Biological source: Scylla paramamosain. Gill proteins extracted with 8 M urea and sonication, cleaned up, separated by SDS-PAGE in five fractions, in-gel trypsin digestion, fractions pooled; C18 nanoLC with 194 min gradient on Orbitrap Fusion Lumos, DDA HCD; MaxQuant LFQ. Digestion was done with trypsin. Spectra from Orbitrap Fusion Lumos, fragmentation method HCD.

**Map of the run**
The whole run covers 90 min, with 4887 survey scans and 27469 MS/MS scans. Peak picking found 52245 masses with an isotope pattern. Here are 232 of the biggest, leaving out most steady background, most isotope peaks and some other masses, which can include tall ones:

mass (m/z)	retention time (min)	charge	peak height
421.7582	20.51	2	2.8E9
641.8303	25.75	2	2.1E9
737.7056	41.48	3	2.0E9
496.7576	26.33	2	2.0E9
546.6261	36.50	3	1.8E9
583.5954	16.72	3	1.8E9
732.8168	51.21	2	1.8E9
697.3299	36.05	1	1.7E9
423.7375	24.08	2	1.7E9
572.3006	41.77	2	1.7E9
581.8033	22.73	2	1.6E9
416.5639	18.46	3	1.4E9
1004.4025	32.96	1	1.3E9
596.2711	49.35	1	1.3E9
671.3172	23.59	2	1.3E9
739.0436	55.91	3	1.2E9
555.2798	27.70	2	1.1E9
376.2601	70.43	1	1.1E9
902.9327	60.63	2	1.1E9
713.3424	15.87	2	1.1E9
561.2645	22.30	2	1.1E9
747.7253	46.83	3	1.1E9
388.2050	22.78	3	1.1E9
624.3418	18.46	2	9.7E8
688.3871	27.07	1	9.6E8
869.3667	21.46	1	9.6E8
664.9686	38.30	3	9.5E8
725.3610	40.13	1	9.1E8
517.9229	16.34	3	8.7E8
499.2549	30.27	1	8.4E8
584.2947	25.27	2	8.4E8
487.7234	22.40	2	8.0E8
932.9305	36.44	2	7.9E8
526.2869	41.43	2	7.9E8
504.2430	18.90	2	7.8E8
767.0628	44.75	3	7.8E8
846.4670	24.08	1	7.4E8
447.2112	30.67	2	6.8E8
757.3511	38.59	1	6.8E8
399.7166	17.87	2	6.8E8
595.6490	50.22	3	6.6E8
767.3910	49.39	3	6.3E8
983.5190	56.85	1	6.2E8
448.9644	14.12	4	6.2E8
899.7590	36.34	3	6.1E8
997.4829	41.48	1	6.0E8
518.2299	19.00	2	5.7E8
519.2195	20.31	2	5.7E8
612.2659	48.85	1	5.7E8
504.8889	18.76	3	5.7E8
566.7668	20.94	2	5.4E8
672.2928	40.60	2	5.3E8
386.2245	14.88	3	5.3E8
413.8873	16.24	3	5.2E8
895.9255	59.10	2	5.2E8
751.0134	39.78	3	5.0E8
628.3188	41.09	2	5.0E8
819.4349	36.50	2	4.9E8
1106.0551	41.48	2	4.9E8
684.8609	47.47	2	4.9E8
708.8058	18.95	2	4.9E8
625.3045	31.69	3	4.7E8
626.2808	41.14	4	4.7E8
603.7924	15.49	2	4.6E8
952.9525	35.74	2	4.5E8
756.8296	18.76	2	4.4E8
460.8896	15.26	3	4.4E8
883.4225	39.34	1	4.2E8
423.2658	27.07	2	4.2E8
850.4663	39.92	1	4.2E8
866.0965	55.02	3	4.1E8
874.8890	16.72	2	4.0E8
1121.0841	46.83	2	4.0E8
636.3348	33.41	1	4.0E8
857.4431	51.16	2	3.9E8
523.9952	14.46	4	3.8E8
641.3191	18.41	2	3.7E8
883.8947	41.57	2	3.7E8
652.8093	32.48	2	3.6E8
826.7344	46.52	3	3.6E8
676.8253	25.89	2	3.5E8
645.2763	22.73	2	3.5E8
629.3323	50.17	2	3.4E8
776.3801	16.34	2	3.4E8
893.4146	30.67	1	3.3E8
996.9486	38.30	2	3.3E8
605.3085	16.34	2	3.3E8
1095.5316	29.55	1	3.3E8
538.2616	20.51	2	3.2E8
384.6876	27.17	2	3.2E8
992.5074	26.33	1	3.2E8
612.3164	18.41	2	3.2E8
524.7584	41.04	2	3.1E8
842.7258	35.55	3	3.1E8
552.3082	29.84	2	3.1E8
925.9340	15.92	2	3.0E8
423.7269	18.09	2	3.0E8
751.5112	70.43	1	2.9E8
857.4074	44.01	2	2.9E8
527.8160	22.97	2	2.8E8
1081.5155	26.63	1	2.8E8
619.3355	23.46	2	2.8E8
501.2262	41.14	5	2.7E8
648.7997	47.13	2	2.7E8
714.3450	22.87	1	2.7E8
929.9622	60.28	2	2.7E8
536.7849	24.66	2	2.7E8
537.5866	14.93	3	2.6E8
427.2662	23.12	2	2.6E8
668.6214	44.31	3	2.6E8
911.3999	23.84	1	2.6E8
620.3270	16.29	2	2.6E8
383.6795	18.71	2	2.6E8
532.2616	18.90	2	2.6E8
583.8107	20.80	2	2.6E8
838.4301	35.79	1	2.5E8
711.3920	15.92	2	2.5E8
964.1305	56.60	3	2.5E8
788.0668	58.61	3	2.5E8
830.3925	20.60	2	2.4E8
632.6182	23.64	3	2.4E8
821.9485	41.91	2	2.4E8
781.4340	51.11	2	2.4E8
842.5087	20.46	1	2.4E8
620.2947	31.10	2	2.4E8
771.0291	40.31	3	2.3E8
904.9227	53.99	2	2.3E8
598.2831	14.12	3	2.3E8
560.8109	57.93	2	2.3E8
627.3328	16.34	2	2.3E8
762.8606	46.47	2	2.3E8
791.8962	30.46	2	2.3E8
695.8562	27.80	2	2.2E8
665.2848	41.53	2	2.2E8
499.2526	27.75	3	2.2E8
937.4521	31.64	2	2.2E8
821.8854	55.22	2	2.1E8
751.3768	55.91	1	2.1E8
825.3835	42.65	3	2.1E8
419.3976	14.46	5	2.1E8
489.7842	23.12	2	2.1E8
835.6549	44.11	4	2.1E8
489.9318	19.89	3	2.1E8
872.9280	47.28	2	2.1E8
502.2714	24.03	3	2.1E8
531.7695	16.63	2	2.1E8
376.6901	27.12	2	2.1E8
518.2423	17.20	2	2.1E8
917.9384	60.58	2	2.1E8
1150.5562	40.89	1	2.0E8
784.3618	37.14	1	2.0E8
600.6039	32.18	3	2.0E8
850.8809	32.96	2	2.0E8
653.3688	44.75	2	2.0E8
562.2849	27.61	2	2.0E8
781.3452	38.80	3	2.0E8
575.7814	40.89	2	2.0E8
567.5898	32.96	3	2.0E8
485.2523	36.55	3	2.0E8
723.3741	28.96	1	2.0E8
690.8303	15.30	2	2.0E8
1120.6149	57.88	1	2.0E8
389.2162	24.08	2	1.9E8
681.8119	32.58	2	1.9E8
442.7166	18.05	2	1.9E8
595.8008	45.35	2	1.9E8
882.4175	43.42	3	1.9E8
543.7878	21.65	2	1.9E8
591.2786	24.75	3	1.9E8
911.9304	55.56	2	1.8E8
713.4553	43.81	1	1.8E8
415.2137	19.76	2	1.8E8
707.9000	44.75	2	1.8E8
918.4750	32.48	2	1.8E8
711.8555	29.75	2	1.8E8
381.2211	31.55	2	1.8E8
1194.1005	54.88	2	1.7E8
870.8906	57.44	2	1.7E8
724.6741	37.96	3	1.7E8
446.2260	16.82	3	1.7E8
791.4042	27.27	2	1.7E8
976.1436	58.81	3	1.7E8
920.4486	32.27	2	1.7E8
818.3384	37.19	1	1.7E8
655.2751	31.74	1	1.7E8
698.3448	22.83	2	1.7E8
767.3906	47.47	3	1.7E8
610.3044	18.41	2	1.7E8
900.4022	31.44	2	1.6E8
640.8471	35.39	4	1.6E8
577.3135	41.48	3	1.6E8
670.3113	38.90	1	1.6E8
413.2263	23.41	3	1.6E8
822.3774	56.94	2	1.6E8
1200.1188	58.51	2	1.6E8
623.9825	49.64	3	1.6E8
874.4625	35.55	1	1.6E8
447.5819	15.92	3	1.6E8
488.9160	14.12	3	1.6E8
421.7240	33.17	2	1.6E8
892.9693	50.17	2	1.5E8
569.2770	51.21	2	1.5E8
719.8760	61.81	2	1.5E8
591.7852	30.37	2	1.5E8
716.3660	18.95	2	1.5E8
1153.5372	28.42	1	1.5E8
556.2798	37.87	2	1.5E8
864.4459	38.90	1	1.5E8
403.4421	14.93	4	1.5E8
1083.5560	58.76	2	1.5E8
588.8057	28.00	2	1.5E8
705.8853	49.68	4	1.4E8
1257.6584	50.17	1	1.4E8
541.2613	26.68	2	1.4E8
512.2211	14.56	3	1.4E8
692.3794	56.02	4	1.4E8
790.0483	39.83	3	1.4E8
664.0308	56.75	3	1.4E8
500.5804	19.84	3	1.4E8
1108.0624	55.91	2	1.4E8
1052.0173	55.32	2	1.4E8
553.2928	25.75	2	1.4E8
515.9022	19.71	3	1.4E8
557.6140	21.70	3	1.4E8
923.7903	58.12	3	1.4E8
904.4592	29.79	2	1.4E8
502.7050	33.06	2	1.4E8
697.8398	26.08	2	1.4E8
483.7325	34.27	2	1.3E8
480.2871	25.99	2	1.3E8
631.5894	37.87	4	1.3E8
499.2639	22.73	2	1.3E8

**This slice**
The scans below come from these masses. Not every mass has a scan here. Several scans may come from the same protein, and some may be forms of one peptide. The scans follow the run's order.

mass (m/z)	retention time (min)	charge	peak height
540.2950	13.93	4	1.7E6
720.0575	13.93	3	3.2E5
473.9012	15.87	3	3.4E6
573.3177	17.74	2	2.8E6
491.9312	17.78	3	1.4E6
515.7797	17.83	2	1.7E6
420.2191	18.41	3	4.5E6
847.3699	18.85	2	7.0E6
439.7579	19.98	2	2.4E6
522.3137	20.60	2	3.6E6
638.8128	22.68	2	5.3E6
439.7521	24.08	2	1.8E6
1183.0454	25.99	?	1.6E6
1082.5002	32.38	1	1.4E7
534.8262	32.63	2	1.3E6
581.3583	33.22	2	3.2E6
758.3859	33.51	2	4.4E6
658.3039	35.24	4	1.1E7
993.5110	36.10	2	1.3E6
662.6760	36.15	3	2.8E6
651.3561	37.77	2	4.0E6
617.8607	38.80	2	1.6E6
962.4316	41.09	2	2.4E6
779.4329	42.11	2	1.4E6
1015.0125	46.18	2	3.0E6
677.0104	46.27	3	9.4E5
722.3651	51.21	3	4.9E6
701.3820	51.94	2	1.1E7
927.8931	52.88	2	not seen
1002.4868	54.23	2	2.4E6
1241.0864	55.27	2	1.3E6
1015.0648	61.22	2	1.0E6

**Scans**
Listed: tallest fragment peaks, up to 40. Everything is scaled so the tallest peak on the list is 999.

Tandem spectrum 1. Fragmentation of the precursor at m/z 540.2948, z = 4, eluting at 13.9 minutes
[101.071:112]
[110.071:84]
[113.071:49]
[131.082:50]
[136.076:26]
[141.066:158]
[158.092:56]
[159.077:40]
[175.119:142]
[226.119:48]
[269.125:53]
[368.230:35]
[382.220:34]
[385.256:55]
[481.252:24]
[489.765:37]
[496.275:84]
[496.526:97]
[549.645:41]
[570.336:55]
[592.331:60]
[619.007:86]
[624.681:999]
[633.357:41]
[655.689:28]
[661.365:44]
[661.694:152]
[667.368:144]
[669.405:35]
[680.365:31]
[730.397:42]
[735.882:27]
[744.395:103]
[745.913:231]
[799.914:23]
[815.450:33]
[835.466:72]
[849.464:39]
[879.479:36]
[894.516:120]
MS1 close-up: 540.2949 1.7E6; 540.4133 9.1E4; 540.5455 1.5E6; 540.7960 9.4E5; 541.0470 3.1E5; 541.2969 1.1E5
Assignment: GTQPQRPQSQRPQVGQPIR
Probability: 99%
Competing matches: none
Protein: Chitin-binding type-2 domain-containing protein (O3P69_006530, A0AAW0U645)
Fragment assignments: 101.071 -> Imm-Q, 131.082 -> a2, 141.066 -> b2-H2O, 158.092 -> y1-NH3, 159.077 -> b2, 175.119 -> y1, 226.119 -> internal QP, 269.125 -> b3-H2O, 368.230 -> y3-NH3, 382.220 -> internal PQR, 385.256 -> y3, 549.645 -> y14+++, 570.336 -> y5, 592.331 -> y15+++, 624.681 -> y16+++, 633.357 -> y11++, 667.368 -> y17+++, 669.405 -> y6, 745.913 -> y13++, 815.450 -> y14-NH3++, 879.479 -> y15-NH3++, 894.516 -> y8

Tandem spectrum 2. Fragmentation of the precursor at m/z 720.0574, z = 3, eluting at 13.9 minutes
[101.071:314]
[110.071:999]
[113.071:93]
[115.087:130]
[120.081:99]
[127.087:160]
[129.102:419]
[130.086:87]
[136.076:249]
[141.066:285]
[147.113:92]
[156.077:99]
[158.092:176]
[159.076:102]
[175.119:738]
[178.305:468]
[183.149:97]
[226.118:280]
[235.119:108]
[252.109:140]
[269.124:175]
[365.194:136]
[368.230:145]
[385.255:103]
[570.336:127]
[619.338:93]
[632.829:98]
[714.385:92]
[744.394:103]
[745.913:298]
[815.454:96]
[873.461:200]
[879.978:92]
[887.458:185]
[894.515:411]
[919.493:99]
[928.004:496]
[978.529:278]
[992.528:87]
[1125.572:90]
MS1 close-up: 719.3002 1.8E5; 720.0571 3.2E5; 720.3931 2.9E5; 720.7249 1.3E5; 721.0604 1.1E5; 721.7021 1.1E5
The same neutral mass as scan 1, at another charge and at about the same time. Shared peaks include scan 1's b2, y1, y3, y5, y8 and y13++.
Assignment: GTQPQRPQSQRPQVGQPIR
Probability: 90%
Competing matches: none
Protein: Chitin-binding type-2 domain-containing protein (O3P69_006530, A0AAW0U645)
Fragment assignments: 101.071 -> Imm-Q, 141.066 -> b2-H2O, 158.092 -> y1-NH3, 159.076 -> b2, 175.119 -> y1, 226.118 -> internal QP, 269.124 -> b3-H2O, 368.230 -> y3-NH3, 385.255 -> y3, 570.336 -> y5, 632.829 -> b11++, 714.385 -> precursor-NH3+++, 745.913 -> y13++, 815.454 -> y14-NH3++, 887.458 -> b16++, 894.515 -> y8, 928.004 -> y16-NH3++, 992.528 -> b18++

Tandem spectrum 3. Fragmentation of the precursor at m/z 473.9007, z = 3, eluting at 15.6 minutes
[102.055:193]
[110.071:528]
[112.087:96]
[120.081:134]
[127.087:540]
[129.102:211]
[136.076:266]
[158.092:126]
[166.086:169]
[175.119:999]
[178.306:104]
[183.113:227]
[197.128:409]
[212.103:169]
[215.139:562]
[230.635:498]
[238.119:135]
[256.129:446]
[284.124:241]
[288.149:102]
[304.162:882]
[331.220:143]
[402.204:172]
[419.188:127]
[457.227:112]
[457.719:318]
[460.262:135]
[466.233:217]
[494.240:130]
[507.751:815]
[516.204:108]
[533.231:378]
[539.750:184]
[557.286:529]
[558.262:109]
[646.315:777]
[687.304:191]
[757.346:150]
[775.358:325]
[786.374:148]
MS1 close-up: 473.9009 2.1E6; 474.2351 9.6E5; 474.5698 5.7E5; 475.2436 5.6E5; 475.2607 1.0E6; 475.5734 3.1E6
Assignment: ELVM(+15.99)QVEDERR
Probability: 99%
Competing matches: none
Protein: Myosin motor domain-containing protein (O3P69_018921, A0AAW0SHC1)
Fragment assignments: 102.055 -> a1, 112.087 -> Imm-R-NH3, 158.092 -> y1-NH3, 175.119 -> y1, 215.139 -> a2, 230.635 -> y3++, 288.149 -> y4++, 331.220 -> y2, 402.204 -> y6++, 457.227 -> y7-H2O++, 457.719 -> y7-NH3++, 460.262 -> y3, 466.233 -> y7++, 507.751 -> y8-CH4SO++, 539.750 -> y8++, 558.262 -> y4-NH3, 687.304 -> y5-NH3, 786.374 -> y6-NH3

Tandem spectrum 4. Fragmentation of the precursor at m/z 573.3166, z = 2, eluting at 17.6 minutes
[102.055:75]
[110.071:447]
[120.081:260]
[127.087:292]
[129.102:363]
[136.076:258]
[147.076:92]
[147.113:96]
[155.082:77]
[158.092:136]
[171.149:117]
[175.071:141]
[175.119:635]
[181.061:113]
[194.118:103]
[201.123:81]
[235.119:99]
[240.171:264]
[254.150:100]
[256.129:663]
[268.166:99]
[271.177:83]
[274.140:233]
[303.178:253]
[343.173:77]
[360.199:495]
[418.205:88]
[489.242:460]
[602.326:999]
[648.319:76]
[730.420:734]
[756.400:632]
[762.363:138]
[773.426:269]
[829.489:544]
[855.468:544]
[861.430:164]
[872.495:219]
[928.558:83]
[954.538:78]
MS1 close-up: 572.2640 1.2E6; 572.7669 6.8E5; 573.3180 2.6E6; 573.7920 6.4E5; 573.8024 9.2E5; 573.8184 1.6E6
Assignment: SSVVK(+43.01)LEGQR
Probability: 90%
Competing matches: none
Protein: Myosin motor domain-containing protein (O3P69_018921, A0AAW0SHC1)
Fragment assignments: 102.055 -> Imm-E, 147.076 -> a2, 158.092 -> y1-NH3, 175.071 -> b2, 175.119 -> y1, 256.129 -> b3-H2O, 271.177 -> internal VK(+43.01), 274.140 -> b3, 303.178 -> y2, 343.173 -> y3-NH3, 360.199 -> y3, 489.242 -> y4, 602.326 -> y5, 756.400 -> y6-NH3, 773.426 -> y6, 855.468 -> y7-NH3, 872.495 -> y7, 954.538 -> y8-NH3

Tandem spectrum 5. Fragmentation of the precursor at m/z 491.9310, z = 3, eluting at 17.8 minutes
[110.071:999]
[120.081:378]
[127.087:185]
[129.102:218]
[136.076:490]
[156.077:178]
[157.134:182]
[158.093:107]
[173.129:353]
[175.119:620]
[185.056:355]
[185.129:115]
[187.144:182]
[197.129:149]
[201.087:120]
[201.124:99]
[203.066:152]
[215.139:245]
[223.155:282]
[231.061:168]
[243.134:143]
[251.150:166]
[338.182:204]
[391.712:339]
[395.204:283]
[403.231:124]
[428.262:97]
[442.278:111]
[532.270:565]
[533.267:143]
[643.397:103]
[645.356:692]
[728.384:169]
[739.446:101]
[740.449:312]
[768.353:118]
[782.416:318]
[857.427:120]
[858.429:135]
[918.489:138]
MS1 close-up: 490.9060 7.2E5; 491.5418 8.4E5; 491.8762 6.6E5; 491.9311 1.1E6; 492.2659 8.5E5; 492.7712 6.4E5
Assignment: LAELESANEKLEK
Probability: 60%
Competing matches: none of these (prob. 40%)
Protein: Myosin motor domain-containing protein (O3P69_018921, A0AAW0SHC1), if the peptide is right
Fragment assignments: 129.102 -> y1-H2O, 157.134 -> a2, 185.129 -> b2, 918.489 -> y8

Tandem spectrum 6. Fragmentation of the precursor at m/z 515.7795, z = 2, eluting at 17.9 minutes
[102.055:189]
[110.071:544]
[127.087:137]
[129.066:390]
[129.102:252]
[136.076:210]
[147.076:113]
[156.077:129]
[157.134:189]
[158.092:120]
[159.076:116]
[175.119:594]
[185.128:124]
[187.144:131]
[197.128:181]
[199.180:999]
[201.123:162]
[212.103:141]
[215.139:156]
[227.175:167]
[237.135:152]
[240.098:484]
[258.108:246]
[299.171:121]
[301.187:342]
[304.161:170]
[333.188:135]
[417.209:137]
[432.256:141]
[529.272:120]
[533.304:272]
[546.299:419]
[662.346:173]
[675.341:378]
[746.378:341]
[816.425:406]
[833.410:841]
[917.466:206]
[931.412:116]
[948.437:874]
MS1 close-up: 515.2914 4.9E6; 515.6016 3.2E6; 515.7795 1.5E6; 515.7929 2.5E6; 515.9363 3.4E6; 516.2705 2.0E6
Assignment: ITGPESIASR
Probability: 99%
Competing matches: none
Protein: Strictosidine synthase conserved region domain-containing protein (O3P69_015686, A0AAW0SIE4)
Fragment assignments: 102.055 -> Imm-E, 158.092 -> y1-NH3, 175.119 -> y1, 187.144 -> a2, 197.128 -> b2-H2O, 215.139 -> b2, 333.188 -> y3, 533.304 -> y5, 662.346 -> y6, 816.425 -> y8, 917.466 -> y9
Probably co-isolated: LIEQLDSAENKER (3+, m/z 515.60): 227.175 -> b2, 304.161 -> y2, 432.256 -> y3, 546.299 -> y4, 675.341 -> y5, 746.378 -> y6, 833.410 -> y7, 948.437 -> y8

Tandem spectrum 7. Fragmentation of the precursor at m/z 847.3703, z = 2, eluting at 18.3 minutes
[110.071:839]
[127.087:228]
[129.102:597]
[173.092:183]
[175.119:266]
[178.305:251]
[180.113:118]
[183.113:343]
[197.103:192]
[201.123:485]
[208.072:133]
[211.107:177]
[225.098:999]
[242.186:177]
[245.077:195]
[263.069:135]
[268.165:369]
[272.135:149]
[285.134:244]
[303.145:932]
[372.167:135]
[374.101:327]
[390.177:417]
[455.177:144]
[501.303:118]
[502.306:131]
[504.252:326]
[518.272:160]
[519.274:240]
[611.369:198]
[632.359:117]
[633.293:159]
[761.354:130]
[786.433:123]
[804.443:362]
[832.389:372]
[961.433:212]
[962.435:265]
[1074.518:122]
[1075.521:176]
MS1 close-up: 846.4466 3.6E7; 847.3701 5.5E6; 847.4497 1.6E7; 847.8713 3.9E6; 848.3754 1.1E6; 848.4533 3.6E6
Assignment: EVEDM(+15.99)LEAQESQNR
Probability: 99%
Competing matches: none
Protein: Myosin motor domain-containing protein (O3P69_018921, A0AAW0SHC1)
Fragment assignments: 175.119 -> y1, 201.123 -> a2, 211.107 -> b2-H2O, 272.135 -> y2-NH3, 455.177 -> b4-H2O, 504.252 -> y4, 633.293 -> y5, 761.354 -> y6, 832.389 -> y7, 961.433 -> y8, 1074.518 -> y9

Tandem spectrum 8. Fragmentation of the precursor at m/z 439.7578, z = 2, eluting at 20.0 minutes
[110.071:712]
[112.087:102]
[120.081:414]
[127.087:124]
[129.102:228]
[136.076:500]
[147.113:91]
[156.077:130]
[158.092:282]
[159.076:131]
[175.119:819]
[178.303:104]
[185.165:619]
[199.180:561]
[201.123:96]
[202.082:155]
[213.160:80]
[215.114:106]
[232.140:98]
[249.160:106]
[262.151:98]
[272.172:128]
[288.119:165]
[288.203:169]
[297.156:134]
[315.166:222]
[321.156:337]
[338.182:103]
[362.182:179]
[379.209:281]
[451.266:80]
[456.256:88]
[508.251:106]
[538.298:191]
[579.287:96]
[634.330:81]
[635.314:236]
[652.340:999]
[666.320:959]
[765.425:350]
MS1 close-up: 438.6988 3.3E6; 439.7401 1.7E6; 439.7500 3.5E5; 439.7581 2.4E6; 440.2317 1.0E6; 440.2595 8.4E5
Assignment: IINSLYR
Probability: 99%
Competing matches: none
Protein: Heat shock protein 83 (O3P69_005598, L7UUR5)
Fragment assignments: 112.087 -> Imm-R-NH3, 136.076 -> Imm-Y, 158.092 -> y1-NH3, 175.119 -> y1, 199.180 -> a2, 201.123 -> internal SL, 202.082 -> internal NS, 297.156 -> internal INS-H2O, 315.166 -> internal INS, 321.156 -> y2-NH3, 338.182 -> y2, 451.266 -> y3, 538.298 -> y4, 634.330 -> y5-H2O, 635.314 -> y5-NH3, 652.340 -> y5, 765.425 -> y6

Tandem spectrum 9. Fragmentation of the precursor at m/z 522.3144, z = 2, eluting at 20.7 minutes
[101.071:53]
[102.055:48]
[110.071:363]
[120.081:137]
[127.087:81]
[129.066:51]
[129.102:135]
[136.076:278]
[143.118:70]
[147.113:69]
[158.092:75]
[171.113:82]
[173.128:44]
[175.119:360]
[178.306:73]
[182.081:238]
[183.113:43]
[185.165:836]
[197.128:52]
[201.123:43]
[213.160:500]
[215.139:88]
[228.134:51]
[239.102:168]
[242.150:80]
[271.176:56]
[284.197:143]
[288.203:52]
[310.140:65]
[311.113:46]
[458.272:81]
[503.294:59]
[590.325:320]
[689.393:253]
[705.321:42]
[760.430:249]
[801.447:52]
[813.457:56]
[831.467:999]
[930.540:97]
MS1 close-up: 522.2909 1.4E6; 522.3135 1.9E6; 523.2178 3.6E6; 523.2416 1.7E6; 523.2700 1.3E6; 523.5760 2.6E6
Assignment: IVAAVSSQLR
Probability: 99%
Competing matches: none
Protein: Chitin-binding type-2 domain-containing protein (O3P69_009810, A0AAW0SNE3)
Fragment assignments: 101.071 -> Imm-Q, 143.118 -> internal VA-CO, 158.092 -> y1-NH3, 171.113 -> internal VA, 175.119 -> y1, 185.165 -> a2, 213.160 -> b2, 242.150 -> internal QL, 271.176 -> y2-NH3, 284.197 -> b3, 288.203 -> y2, 503.294 -> y4, 590.325 -> y5, 689.393 -> y6, 760.430 -> y7, 813.457 -> y8-H2O, 831.467 -> y8, 930.540 -> y9

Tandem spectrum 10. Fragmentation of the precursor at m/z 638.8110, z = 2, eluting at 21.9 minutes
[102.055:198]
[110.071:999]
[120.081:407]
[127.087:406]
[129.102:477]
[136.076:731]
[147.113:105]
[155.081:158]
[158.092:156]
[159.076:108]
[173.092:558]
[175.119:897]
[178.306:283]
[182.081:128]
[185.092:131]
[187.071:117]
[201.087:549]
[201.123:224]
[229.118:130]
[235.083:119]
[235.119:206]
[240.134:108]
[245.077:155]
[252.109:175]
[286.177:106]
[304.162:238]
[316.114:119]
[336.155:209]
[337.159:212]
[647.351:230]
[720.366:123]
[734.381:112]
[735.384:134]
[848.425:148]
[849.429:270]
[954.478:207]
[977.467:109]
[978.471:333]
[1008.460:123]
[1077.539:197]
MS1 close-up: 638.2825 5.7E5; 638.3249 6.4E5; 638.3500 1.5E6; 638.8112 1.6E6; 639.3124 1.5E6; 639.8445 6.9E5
Assignment: AEVENSPFVER
Probability: 99%
Competing matches: none
Protein: Heat shock protein 83 (O3P69_005598, L7UUR5)
Fragment assignments: 102.055 -> Imm-E, 120.081 -> Imm-F, 158.092 -> y1-NH3, 173.092 -> a2, 175.119 -> y1, 201.087 -> b2, 304.162 -> y2, 647.351 -> y5, 734.381 -> y6, 848.425 -> y7, 977.467 -> y8

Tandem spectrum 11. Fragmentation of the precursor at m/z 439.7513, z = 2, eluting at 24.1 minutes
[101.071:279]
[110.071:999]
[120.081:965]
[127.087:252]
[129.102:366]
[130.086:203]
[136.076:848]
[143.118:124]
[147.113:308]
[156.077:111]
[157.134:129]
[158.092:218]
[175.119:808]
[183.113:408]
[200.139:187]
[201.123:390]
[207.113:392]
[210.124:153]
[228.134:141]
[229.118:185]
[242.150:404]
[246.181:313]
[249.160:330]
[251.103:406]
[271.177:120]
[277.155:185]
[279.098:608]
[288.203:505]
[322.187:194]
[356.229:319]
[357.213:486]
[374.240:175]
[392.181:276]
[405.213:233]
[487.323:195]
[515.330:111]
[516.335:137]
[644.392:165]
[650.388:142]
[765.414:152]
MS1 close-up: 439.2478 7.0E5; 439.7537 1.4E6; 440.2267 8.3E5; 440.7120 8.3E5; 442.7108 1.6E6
Assignment: LDYIQVK
Probability: 99%
Competing matches: none
Protein: Myosin motor domain-containing protein (O3P69_018921, A0AAW0SHC1)
Fragment assignments: 101.071 -> Imm-Q, 129.102 -> y1-H2O, 130.086 -> y1-NH3, 136.076 -> Imm-Y, 147.113 -> y1, 201.123 -> a2, 229.118 -> b2, 246.181 -> y2, 356.229 -> y3-H2O, 357.213 -> y3-NH3, 374.240 -> y3, 392.181 -> b3, 405.213 -> internal YIQ, 487.323 -> y4, 650.388 -> y5, 765.414 -> y6

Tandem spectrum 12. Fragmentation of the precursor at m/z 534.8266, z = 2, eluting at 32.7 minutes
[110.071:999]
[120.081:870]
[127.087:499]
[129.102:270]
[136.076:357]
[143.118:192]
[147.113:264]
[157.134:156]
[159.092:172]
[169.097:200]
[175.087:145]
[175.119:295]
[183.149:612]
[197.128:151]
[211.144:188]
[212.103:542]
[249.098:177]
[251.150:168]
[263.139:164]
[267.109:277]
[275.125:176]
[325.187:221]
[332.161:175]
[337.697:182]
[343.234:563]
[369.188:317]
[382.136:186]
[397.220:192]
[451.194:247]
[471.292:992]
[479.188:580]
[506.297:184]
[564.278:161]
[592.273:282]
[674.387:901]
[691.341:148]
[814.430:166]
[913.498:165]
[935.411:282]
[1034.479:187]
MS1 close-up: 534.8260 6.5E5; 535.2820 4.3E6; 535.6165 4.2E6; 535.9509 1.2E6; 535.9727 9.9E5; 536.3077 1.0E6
Assignment: LAPLPAYPVK
Probability: 75%
Competing matches: none of these (prob. 25%)
Protein: Lysosomal Pro-X carboxypeptidase (O3P69_016575, A0AAW0SXZ5), if the peptide is right
Fragment assignments: 129.102 -> y1-H2O, 136.076 -> Imm-Y, 147.113 -> y1, 157.134 -> a2, 332.161 -> internal PAY, 337.697 -> y6++, 343.234 -> y3, 506.297 -> y4, 674.387 -> y6

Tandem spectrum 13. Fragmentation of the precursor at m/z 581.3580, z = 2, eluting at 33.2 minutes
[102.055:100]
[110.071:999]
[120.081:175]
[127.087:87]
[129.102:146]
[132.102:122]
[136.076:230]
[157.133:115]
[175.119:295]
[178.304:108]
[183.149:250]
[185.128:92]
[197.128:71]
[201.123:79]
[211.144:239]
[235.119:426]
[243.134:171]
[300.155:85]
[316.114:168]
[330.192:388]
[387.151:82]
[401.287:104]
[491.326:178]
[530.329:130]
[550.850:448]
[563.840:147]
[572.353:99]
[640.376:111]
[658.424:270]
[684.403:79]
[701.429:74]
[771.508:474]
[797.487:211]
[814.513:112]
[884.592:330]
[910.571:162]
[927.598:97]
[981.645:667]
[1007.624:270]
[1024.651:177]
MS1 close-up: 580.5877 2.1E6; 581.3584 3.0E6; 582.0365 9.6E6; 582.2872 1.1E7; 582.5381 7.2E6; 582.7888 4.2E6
Assignment: HPLIK(+43.01)ELLR
Probability: 90%
Competing matches: none
Protein: Heat shock protein 83 (O3P69_005598, L7UUR5)
Fragment assignments: 102.055 -> Imm-E, 110.071 -> Imm-H, 175.119 -> y1, 183.149 -> internal PL-CO, 211.144 -> internal PL, 235.119 -> b2, 243.134 -> internal EL, 330.192 -> b3-H2O, 401.287 -> y3, 530.329 -> y4, 572.353 -> precursor-H2O++, 684.403 -> y5-NH3, 701.429 -> y5, 797.487 -> y6-NH3, 814.513 -> y6, 910.571 -> y7-NH3, 927.598 -> y7, 1007.624 -> y8-NH3, 1024.651 -> y8

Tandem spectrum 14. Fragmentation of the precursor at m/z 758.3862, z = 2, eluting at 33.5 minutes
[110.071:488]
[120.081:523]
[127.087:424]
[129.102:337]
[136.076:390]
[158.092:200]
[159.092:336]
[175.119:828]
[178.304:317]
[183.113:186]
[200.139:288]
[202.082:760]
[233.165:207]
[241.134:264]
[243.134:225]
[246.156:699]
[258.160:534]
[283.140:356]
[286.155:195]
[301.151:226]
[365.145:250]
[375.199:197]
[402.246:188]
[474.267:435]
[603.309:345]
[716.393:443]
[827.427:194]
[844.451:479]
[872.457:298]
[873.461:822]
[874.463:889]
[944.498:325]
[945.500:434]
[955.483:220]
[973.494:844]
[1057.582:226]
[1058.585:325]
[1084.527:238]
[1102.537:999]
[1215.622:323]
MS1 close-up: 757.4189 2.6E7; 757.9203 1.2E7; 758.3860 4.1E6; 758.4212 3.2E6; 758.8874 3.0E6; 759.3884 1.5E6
Assignment: VSNLEEQLEVEAR
Probability: 99%
Competing matches: none
Protein: Myosin motor domain-containing protein (O3P69_018921, A0AAW0SHC1)
Fragment assignments: 158.092 -> y1-NH3, 175.119 -> y1, 202.082 -> internal SN, 243.134 -> internal LE, 246.156 -> y2, 283.140 -> b3-H2O, 301.151 -> b3, 375.199 -> y3, 474.267 -> y4, 603.309 -> y5, 716.393 -> y6, 827.427 -> y7-NH3, 844.451 -> y7, 955.483 -> y8-H2O, 973.494 -> y8, 1084.527 -> y9-H2O, 1102.537 -> y9, 1215.622 -> y10

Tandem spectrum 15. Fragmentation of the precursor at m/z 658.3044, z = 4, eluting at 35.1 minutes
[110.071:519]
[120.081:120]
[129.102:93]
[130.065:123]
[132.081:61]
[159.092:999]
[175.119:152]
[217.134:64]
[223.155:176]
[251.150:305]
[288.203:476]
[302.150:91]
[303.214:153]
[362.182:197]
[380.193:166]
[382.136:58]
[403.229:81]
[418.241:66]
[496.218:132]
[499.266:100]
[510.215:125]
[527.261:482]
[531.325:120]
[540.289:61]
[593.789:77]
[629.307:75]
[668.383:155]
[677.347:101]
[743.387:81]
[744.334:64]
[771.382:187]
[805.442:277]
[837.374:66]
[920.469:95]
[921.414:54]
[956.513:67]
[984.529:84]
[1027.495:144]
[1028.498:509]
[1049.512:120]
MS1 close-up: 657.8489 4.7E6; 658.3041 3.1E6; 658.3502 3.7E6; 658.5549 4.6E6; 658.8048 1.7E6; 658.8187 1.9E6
Assignment: unknown

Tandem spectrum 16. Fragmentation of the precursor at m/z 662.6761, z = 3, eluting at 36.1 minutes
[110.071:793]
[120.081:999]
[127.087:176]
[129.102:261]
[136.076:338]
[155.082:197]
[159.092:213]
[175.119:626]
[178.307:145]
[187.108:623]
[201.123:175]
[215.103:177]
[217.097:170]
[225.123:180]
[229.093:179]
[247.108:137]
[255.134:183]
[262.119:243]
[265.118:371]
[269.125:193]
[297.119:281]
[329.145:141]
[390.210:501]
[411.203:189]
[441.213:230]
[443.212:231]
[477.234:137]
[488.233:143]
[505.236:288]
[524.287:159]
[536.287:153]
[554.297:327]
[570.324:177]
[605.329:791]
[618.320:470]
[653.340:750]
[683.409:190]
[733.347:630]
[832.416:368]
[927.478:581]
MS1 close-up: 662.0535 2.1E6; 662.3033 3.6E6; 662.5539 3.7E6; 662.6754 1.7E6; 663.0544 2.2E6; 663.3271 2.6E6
Assignment: KLQAELEDVQVDIDTNR
Probability: 99%
Competing matches: none
Protein: Myosin motor domain-containing protein (O3P69_018921, A0AAW0SHC1)
Fragment assignments: 175.119 -> y1, 329.145 -> internal QAE, 390.210 -> y3, 443.212 -> internal AELE, 505.236 -> y4, 570.324 -> b5, 618.320 -> y5, 683.409 -> b6, 733.347 -> y6, 832.416 -> y7, 927.478 -> b8

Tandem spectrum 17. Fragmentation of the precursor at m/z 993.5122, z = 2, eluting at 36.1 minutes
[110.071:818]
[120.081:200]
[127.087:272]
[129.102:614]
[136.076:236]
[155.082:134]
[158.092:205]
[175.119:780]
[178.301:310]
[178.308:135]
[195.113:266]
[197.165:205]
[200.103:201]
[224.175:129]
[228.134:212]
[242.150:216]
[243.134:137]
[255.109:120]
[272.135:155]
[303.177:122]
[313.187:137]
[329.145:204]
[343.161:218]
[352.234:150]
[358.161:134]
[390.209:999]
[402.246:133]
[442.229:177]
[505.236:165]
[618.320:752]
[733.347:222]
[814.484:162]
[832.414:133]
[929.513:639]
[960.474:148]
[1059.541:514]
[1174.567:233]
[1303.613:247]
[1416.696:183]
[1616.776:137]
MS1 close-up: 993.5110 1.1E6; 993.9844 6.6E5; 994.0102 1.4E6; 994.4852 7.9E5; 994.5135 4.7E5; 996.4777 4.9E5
The same neutral mass as scan 16, at another charge and at about the same time. Shared peaks include that scan's y1, y3, y4, y5, y6 and y7.
Assignment: KLQAELEDVQVDIDTNR
Probability: 99%
Competing matches: none
Protein: Myosin motor domain-containing protein (O3P69_018921, A0AAW0SHC1)
Fragment assignments: 158.092 -> y1-NH3, 175.119 -> y1, 200.103 -> internal QA, 224.175 -> b2-H2O, 228.134 -> internal VQ, 242.150 -> internal LQ, 243.134 -> internal EL, 272.135 -> y2-NH3, 313.187 -> internal LQA, 329.145 -> internal QAE, 343.161 -> internal DVQ, 352.234 -> b3-H2O, 358.161 -> internal LED, 390.209 -> y3, 442.229 -> internal LQAE, 505.236 -> y4, 618.320 -> y5, 733.347 -> y6, 832.414 -> y7, 960.474 -> y8, 1059.541 -> y9, 1174.567 -> y10, 1303.613 -> y11, 1416.696 -> y12, 1616.776 -> y14

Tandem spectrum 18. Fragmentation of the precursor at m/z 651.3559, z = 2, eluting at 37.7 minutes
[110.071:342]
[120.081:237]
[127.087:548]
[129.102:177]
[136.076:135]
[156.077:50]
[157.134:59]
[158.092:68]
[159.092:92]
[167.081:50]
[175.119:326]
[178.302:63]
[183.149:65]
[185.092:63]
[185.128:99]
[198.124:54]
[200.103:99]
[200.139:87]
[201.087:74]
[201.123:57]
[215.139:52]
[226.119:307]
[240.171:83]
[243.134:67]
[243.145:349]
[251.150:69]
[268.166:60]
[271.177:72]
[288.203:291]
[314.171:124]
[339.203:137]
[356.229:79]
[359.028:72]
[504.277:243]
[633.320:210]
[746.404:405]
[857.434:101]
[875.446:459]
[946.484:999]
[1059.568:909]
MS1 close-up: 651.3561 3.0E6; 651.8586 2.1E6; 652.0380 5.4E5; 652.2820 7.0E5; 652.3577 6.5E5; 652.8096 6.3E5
Assignment: AK(+43.01)LAELESEIR
Probability: 80%
Competing matches: (+43.01)-AKLAELESEIR (prob. 10%)
The peaks do not settle the modification site.
Protein: Myosin motor domain-containing protein (O3P69_018921, A0AAW0SHC1)
Fragment assignments, taking the likeliest candidate: 157.134 -> internal LA-CO, 158.092 -> y1-NH3, 175.119 -> y1, 185.128 -> internal LA, 201.087 -> internal AE, 215.139 -> internal EL-CO, 226.119 -> b2-NH3, 243.134 -> internal EL, 243.145 -> b2, 271.177 -> y2-NH3, 288.203 -> y2, 314.171 -> internal LAE, 339.203 -> b3-NH3, 356.229 -> b3, 504.277 -> y4, 633.320 -> y5, 746.404 -> y6, 857.434 -> y7-H2O, 875.446 -> y7, 946.484 -> y8, 1059.568 -> y9

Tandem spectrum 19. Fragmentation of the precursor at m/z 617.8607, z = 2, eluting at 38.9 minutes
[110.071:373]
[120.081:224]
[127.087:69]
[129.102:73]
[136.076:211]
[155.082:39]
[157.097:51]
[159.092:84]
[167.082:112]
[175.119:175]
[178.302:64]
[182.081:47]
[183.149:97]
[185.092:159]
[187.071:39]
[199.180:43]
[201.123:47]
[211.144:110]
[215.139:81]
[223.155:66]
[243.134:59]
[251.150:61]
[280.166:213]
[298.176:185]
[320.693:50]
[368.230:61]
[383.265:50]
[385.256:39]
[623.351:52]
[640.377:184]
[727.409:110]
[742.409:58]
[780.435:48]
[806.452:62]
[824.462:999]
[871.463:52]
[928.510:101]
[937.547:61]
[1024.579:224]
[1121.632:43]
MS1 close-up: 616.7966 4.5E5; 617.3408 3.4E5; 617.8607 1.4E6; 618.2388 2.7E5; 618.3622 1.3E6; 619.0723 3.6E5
Assignment: LPSLPSPGTPLR
Probability: 99%
Competing matches: none
Protein: Chitin-binding type-2 domain-containing protein (O3P69_006530, A0AAW0U645)
Fragment assignments: 127.087 -> internal PG-CO, 155.082 -> internal PG, 157.097 -> internal PS-CO, 167.082 -> internal PS-H2O, 175.119 -> y1, 183.149 -> a2, 185.092 -> internal PS, 201.123 -> internal SL, 211.144 -> b2, 280.166 -> b3-H2O, 298.176 -> b3, 320.693 -> y6++, 368.230 -> y3-NH3, 385.256 -> y3, 623.351 -> y6-NH3, 640.377 -> y6, 727.409 -> y7, 806.452 -> y8-H2O, 824.462 -> y8, 937.547 -> y9, 1024.579 -> y10, 1121.632 -> y11

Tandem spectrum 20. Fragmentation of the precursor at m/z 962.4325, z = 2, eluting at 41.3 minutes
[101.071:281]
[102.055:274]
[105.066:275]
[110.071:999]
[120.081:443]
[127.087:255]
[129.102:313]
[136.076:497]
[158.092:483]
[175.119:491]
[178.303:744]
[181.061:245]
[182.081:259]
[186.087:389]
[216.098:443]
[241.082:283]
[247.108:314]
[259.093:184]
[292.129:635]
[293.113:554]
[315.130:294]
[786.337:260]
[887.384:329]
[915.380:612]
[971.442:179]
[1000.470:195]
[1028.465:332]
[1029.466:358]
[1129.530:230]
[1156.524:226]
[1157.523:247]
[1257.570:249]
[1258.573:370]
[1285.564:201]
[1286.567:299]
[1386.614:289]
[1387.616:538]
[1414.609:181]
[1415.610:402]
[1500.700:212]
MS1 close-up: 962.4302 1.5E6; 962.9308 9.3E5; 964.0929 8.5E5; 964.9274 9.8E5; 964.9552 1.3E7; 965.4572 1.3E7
Assignment: NAEAERDELQEELSQY
Probability: 99%
Competing matches: none
Protein: Myosin motor domain-containing protein (O3P69_018921, A0AAW0SHC1)
Fragment assignments: 101.071 -> Imm-Q, 102.055 -> Imm-E, 136.076 -> Imm-Y, 158.092 -> a2, 182.081 -> y1, 186.087 -> b2, 292.129 -> y2-H2O, 293.113 -> y2-NH3, 315.130 -> b3, 786.337 -> b7, 887.384 -> a8, 915.380 -> b8, 1000.470 -> a9, 1028.465 -> b9, 1029.466 -> b9 isotope, 1156.524 -> b10, 1157.523 -> b10 isotope, 1257.570 -> a11, 1258.573 -> a11 isotope, 1285.564 -> b11, 1286.567 -> b11 isotope, 1386.614 -> a12, 1414.609 -> b12

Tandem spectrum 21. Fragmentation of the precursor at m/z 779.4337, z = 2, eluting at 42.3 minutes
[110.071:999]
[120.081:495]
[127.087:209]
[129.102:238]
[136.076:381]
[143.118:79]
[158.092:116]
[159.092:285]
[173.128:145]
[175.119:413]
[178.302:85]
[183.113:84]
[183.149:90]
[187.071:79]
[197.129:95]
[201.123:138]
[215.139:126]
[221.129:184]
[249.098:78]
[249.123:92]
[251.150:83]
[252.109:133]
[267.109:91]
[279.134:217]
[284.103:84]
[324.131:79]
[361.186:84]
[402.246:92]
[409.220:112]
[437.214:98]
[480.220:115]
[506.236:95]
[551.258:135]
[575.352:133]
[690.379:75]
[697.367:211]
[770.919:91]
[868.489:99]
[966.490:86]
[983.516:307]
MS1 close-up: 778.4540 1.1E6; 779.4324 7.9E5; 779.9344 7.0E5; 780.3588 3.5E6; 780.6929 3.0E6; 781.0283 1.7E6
Assignment: RLQIELDDLVSTR
Probability: 90%
Competing matches: none
Protein: Myosin motor domain-containing protein (O3P69_018921, A0AAW0SHC1)
Fragment assignments: 158.092 -> y1-NH3, 175.119 -> y1, 575.352 -> y5, 690.379 -> y6, 770.919 -> precursor-NH3++, 868.489 -> b7, 966.490 -> b8-NH3, 983.516 -> b8

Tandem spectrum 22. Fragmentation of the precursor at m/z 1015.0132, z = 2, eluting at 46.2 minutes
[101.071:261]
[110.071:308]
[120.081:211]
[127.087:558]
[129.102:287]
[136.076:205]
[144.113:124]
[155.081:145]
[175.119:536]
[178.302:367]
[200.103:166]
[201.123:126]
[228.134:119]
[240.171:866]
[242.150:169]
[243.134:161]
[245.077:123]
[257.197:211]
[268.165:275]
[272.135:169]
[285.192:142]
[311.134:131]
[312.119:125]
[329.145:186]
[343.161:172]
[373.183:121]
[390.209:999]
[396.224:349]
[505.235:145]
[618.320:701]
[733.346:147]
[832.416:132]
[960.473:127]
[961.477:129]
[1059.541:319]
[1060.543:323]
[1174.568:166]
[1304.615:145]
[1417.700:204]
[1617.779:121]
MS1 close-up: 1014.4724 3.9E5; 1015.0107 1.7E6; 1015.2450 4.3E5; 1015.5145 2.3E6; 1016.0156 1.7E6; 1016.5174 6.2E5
Relative to scan 17, this peptide measures about 43.00 Da heavier. Recurring here: that scan's y3, y4, y5, y6, y7, y8, y9 and y10.
Assignment: (+43.01)-KLQAELEDVQVDIDTNR
Probability: 70%
Competing matches: K(+43.01)LQAELEDVQVDIDTNR (prob. 10%); none of these (prob. 20%)
The peaks do not settle the modification site.
Protein: Myosin motor domain-containing protein (O3P69_018921, A0AAW0SHC1), if the peptide is right
Fragment assignments, taking the likeliest candidate: 101.071 -> Imm-Q, 144.113 -> a1, 175.119 -> y1, 200.103 -> internal QA, 228.134 -> internal VQ, 242.150 -> internal LQ, 243.134 -> internal EL, 245.077 -> internal ED, 257.197 -> a2, 268.165 -> b2-NH3, 272.135 -> y2-NH3, 285.192 -> b2, 311.134 -> internal QAE-H2O, 329.145 -> internal QAE, 343.161 -> internal DVQ, 373.183 -> y3-NH3, 390.209 -> y3, 396.224 -> b3-NH3, 505.235 -> y4, 618.320 -> y5, 733.346 -> y6, 832.416 -> y7, 960.473 -> y8, 961.477 -> y8 isotope, 1059.541 -> y9, 1060.543 -> y9 isotope, 1174.568 -> y10

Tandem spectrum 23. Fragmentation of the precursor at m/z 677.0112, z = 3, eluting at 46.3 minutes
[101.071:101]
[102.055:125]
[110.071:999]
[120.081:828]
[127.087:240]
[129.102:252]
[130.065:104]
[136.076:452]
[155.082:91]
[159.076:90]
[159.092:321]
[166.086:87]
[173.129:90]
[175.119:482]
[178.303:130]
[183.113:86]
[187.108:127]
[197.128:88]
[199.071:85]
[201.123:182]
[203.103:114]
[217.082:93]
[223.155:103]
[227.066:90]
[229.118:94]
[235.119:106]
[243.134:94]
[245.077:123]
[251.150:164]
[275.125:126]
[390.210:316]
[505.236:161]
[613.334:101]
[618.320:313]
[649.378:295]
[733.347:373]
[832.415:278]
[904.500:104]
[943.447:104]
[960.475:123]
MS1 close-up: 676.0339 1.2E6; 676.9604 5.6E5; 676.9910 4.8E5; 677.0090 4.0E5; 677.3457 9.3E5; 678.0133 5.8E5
Against scan 17, this peptide measures about 43.00 Da heavier. The peaks in common include that scan's y1, y3, y4, y5, y6, y7 and y8.
Assignment: K(+43.01)LQAELEDVQVDIDTNR
Probability: 85%
Competing matches: (+43.01)-KLQAELEDVQVDIDTNR (prob. 5%)
The peaks do not settle the modification site.
Protein: Myosin motor domain-containing protein (O3P69_018921, A0AAW0SHC1)
Fragment assignments, taking the likeliest candidate: 101.071 -> Imm-Q, 102.055 -> Imm-E, 175.119 -> y1, 390.210 -> y3, 505.236 -> y4, 613.334 -> b5, 618.320 -> y5, 733.347 -> y6, 832.415 -> y7, 943.447 -> y8-NH3, 960.475 -> y8

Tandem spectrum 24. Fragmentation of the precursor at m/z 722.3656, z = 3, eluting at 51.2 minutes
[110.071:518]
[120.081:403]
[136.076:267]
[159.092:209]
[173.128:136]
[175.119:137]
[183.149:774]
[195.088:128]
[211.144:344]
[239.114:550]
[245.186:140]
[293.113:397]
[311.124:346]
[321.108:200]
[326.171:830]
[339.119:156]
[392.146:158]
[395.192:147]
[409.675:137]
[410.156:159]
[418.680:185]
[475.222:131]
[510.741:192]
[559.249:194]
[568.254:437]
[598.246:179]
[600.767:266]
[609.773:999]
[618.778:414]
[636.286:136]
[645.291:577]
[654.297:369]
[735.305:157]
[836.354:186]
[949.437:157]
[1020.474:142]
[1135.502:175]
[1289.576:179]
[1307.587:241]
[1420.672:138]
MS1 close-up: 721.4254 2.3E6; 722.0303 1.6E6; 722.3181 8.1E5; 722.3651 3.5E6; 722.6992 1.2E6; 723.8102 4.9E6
Assignment: none found

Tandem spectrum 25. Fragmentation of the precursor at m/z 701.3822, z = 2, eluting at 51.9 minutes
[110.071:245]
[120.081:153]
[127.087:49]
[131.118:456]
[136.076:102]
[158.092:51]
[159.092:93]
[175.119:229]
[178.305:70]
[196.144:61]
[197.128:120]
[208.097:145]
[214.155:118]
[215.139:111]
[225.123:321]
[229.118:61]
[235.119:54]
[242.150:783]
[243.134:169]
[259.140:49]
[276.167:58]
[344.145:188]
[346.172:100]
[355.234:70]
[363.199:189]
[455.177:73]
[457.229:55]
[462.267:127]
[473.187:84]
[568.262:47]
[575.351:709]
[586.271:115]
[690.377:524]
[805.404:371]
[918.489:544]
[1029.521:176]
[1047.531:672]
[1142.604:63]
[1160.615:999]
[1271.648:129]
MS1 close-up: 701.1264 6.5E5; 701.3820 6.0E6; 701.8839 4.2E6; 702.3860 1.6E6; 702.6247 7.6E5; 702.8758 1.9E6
Against scan 21, this peptide measures about 156.10 Da lighter. Recurring here: that scan's y1, y5 and y6.
Assignment: LQIELDDLVSTR
Probability: 99%
Competing matches: none
Protein: Myosin motor domain-containing protein (O3P69_018921, A0AAW0SHC1)
Fragment assignments: 158.092 -> y1-NH3, 175.119 -> y1, 214.155 -> a2, 215.139 -> internal IE-CO, 225.123 -> b2-NH3, 229.118 -> internal LD, 242.150 -> b2, 243.134 -> internal IE, 259.140 -> y2-NH3, 276.167 -> y2, 344.145 -> internal LDD, 346.172 -> y3-NH3, 355.234 -> b3, 363.199 -> y3, 457.229 -> internal LDDL, 462.267 -> y4, 473.187 -> internal ELDD, 575.351 -> y5, 690.377 -> y6, 805.404 -> y7, 918.489 -> y8, 1029.521 -> y9-H2O, 1047.531 -> y9, 1142.604 -> y10-H2O, 1160.615 -> y10, 1271.648 -> y11-NH3

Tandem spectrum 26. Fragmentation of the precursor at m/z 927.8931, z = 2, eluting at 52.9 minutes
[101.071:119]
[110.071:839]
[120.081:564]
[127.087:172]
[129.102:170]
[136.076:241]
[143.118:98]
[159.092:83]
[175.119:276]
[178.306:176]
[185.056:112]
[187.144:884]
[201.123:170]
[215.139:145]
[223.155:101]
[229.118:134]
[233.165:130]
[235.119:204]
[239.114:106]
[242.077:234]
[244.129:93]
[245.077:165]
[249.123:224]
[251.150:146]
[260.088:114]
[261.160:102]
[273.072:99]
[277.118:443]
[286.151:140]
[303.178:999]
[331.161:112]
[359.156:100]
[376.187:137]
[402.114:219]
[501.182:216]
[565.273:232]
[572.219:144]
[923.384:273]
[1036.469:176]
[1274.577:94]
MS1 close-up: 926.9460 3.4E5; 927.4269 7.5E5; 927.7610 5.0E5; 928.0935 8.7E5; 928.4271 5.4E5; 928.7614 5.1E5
Assignment: unknown

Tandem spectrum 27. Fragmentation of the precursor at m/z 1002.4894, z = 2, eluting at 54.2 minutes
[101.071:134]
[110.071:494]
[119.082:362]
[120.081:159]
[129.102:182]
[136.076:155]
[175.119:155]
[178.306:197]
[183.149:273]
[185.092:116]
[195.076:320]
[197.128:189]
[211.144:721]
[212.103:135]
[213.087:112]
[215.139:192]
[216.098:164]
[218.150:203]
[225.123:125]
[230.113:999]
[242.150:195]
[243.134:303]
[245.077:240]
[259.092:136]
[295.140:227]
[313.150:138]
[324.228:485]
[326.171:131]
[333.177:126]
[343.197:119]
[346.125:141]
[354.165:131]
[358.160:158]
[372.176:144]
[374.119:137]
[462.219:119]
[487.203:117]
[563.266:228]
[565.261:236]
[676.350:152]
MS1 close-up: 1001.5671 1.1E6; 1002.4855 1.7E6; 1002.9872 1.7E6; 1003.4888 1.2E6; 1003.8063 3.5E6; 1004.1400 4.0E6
Assignment: TQIEELEDELQLTEDAK
Probability: 90%
Competing matches: none
Protein: Myosin motor domain-containing protein (O3P69_018921, A0AAW0SHC1)
Fragment assignments: 101.071 -> Imm-Q, 129.102 -> y1-H2O, 212.103 -> b2-H2O, 213.087 -> b2-NH3, 218.150 -> y2, 230.113 -> b2, 326.171 -> b3-NH3, 333.177 -> y3, 343.197 -> b3, 346.125 -> internal TED, 354.165 -> internal IEE-H2O, 358.160 -> internal LED, 372.176 -> internal IEE, 374.119 -> internal EDE, 462.219 -> y4, 487.203 -> internal ELED, 563.266 -> y5, 676.350 -> y6

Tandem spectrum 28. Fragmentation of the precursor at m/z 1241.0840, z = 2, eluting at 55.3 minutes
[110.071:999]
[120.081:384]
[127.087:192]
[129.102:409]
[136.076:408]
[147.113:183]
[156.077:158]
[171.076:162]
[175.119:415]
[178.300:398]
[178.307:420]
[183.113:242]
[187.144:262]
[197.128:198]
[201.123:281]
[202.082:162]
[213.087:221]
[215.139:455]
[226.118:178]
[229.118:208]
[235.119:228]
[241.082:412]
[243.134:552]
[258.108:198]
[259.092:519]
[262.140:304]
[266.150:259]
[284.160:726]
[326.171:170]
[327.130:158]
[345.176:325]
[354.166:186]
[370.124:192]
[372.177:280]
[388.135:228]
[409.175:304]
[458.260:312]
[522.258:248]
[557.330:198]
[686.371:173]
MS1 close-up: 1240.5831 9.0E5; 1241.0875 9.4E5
Assignment: ISTLEEELEEEQSNVEVLM(+15.99)DK with an M+1 precursor
Probability: 75%
Competing matches: none of these (prob. 25%)
Protein: Myosin motor domain-containing protein (O3P69_018921, A0AAW0SHC1), if the peptide is right
Fragment assignments: 129.102 -> y1-H2O, 147.113 -> y1, 183.113 -> b2-H2O, 201.123 -> b2, 262.140 -> y2, 284.160 -> b3-H2O, 345.176 -> y3-CH4SO, 409.175 -> y3, 458.260 -> y4-CH4SO, 522.258 -> y4, 557.330 -> y5-CH4SO, 686.371 -> y6-CH4SO

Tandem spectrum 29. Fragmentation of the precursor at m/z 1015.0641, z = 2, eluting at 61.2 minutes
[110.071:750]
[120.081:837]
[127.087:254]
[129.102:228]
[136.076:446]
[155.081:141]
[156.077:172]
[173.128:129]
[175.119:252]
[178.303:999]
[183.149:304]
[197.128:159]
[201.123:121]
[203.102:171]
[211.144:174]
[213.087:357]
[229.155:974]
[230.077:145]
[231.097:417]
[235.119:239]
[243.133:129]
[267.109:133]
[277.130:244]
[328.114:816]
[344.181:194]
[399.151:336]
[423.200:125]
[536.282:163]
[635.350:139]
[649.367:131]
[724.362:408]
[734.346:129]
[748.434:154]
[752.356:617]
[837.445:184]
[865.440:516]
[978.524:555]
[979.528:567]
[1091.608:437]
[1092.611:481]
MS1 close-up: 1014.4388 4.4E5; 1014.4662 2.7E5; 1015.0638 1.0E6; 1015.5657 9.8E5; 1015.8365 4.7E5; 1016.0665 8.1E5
Assignment: TELVDGHILLPDDAVLVPL
Probability: 90%
Competing matches: none
Protein: Chitin-binding type-2 domain-containing protein (O3P69_009810, A0AAW0SNE3)
Fragment assignments: 110.071 -> Imm-H, 203.102 -> a2, 211.144 -> y2-H2O, 213.087 -> b2-H2O, 229.155 -> y2, 231.097 -> b2, 328.114 -> internal PDD, 344.181 -> b3, 399.151 -> internal PDDA, 423.200 -> internal DGHI, 724.362 -> a7, 734.346 -> b7-H2O, 752.356 -> b7, 837.445 -> a8, 865.440 -> b8, 978.524 -> b9, 979.528 -> b9 isotope, 1091.608 -> b10, 1092.611 -> b10 isotope

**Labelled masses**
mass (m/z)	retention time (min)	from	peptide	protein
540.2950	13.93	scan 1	GTQPQRPQSQRPQVGQPIR	Chitin-binding type-2 domain-containing protein (A0AAW0U645)
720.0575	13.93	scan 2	GTQPQRPQSQRPQVGQPIR	Chitin-binding type-2 domain-containing protein (A0AAW0U645)
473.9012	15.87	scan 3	ELVM(+15.99)QVEDERR	Myosin motor domain-containing protein (A0AAW0SHC1)
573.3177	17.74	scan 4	SSVVK(+43.01)LEGQR	Myosin motor domain-containing protein (A0AAW0SHC1)
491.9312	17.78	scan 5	LAELESANEKLEK (uncertain)	Myosin motor domain-containing protein (A0AAW0SHC1), if the peptide is right
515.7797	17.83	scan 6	ITGPESIASR	Strictosidine synthase conserved region domain-containing protein (A0AAW0SIE4)
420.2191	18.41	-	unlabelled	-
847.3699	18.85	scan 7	EVEDM(+15.99)LEAQESQNR	Myosin motor domain-containing protein (A0AAW0SHC1)
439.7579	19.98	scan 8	IINSLYR	Heat shock protein 83 (L7UUR5)
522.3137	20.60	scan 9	IVAAVSSQLR	Chitin-binding type-2 domain-containing protein (A0AAW0SNE3)
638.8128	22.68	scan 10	AEVENSPFVER	Heat shock protein 83 (L7UUR5)
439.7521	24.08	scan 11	LDYIQVK	Myosin motor domain-containing protein (A0AAW0SHC1)
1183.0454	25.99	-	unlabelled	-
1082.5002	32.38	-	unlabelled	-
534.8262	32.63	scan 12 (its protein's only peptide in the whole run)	LAPLPAYPVK (uncertain)	Lysosomal Pro-X carboxypeptidase (A0AAW0SXZ5), if the peptide is right (rests on one peptide)
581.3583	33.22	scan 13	HPLIK(+43.01)ELLR	Heat shock protein 83 (L7UUR5)
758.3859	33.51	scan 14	VSNLEEQLEVEAR	Myosin motor domain-containing protein (A0AAW0SHC1)
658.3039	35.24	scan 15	unlabelled	-
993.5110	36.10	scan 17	KLQAELEDVQVDIDTNR	Myosin motor domain-containing protein (A0AAW0SHC1)
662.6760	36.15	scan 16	KLQAELEDVQVDIDTNR	Myosin motor domain-containing protein (A0AAW0SHC1)
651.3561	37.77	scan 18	AK(+43.01)LAELESEIR (site uncertain)	Myosin motor domain-containing protein (A0AAW0SHC1)
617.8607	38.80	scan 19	LPSLPSPGTPLR	Chitin-binding type-2 domain-containing protein (A0AAW0U645)
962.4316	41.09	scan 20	NAEAERDELQEELSQY	Myosin motor domain-containing protein (A0AAW0SHC1)
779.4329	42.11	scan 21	RLQIELDDLVSTR	Myosin motor domain-containing protein (A0AAW0SHC1)
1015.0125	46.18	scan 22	(+43.01)-KLQAELEDVQVDIDTNR (uncertain)	Myosin motor domain-containing protein (A0AAW0SHC1), if the peptide is right
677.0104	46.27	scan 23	K(+43.01)LQAELEDVQVDIDTNR (site uncertain)	Myosin motor domain-containing protein (A0AAW0SHC1)
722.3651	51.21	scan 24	unlabelled	-
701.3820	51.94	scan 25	LQIELDDLVSTR	Myosin motor domain-containing protein (A0AAW0SHC1)
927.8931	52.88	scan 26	unlabelled	-
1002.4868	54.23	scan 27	TQIEELEDELQLTEDAK	Myosin motor domain-containing protein (A0AAW0SHC1)
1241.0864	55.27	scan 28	ISTLEEELEEEQSNVEVLM(+15.99)DK with an M+1 precursor (uncertain)	Myosin motor domain-containing protein (A0AAW0SHC1), if the peptide is right
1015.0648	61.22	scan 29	TELVDGHILLPDDAVLVPL	Chitin-binding type-2 domain-containing protein (A0AAW0SNE3)

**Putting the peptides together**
- Scans 1, 2 and 19: 2 peptides of Chitin-binding type-2 domain-containing protein (O3P69_006530, A0AAW0U645). These scans cover residues 548-566 and 673-684 of its 852 residues.
- Scans 3, 4, 7, 11, 14, 16, 17, 18, 20, 21, 23, 25 and 27: 11 peptides of Myosin motor domain-containing protein (O3P69_018921, A0AAW0SHC1). These scans cover residues 1084-1100, 1168-1180, 1206-1222, 1365-1380, 1438-1447, 1459-1469, 1483-1495, 1513-1523, 1566-1579 and 1643-1649 of its 1675 residues. Scans 5, 22 and 28 may belong here too.
- Scans 8, 10 and 13: 3 peptides of Heat shock protein 83 (O3P69_005598, L7UUR5). These scans cover residues 94-100, 547-557 and 691-699 of its 790 residues.
- Scans 9 and 29: 2 peptides of Chitin-binding type-2 domain-containing protein (O3P69_009810, A0AAW0SNE3). These scans cover residues 287-315 of its 361 residues.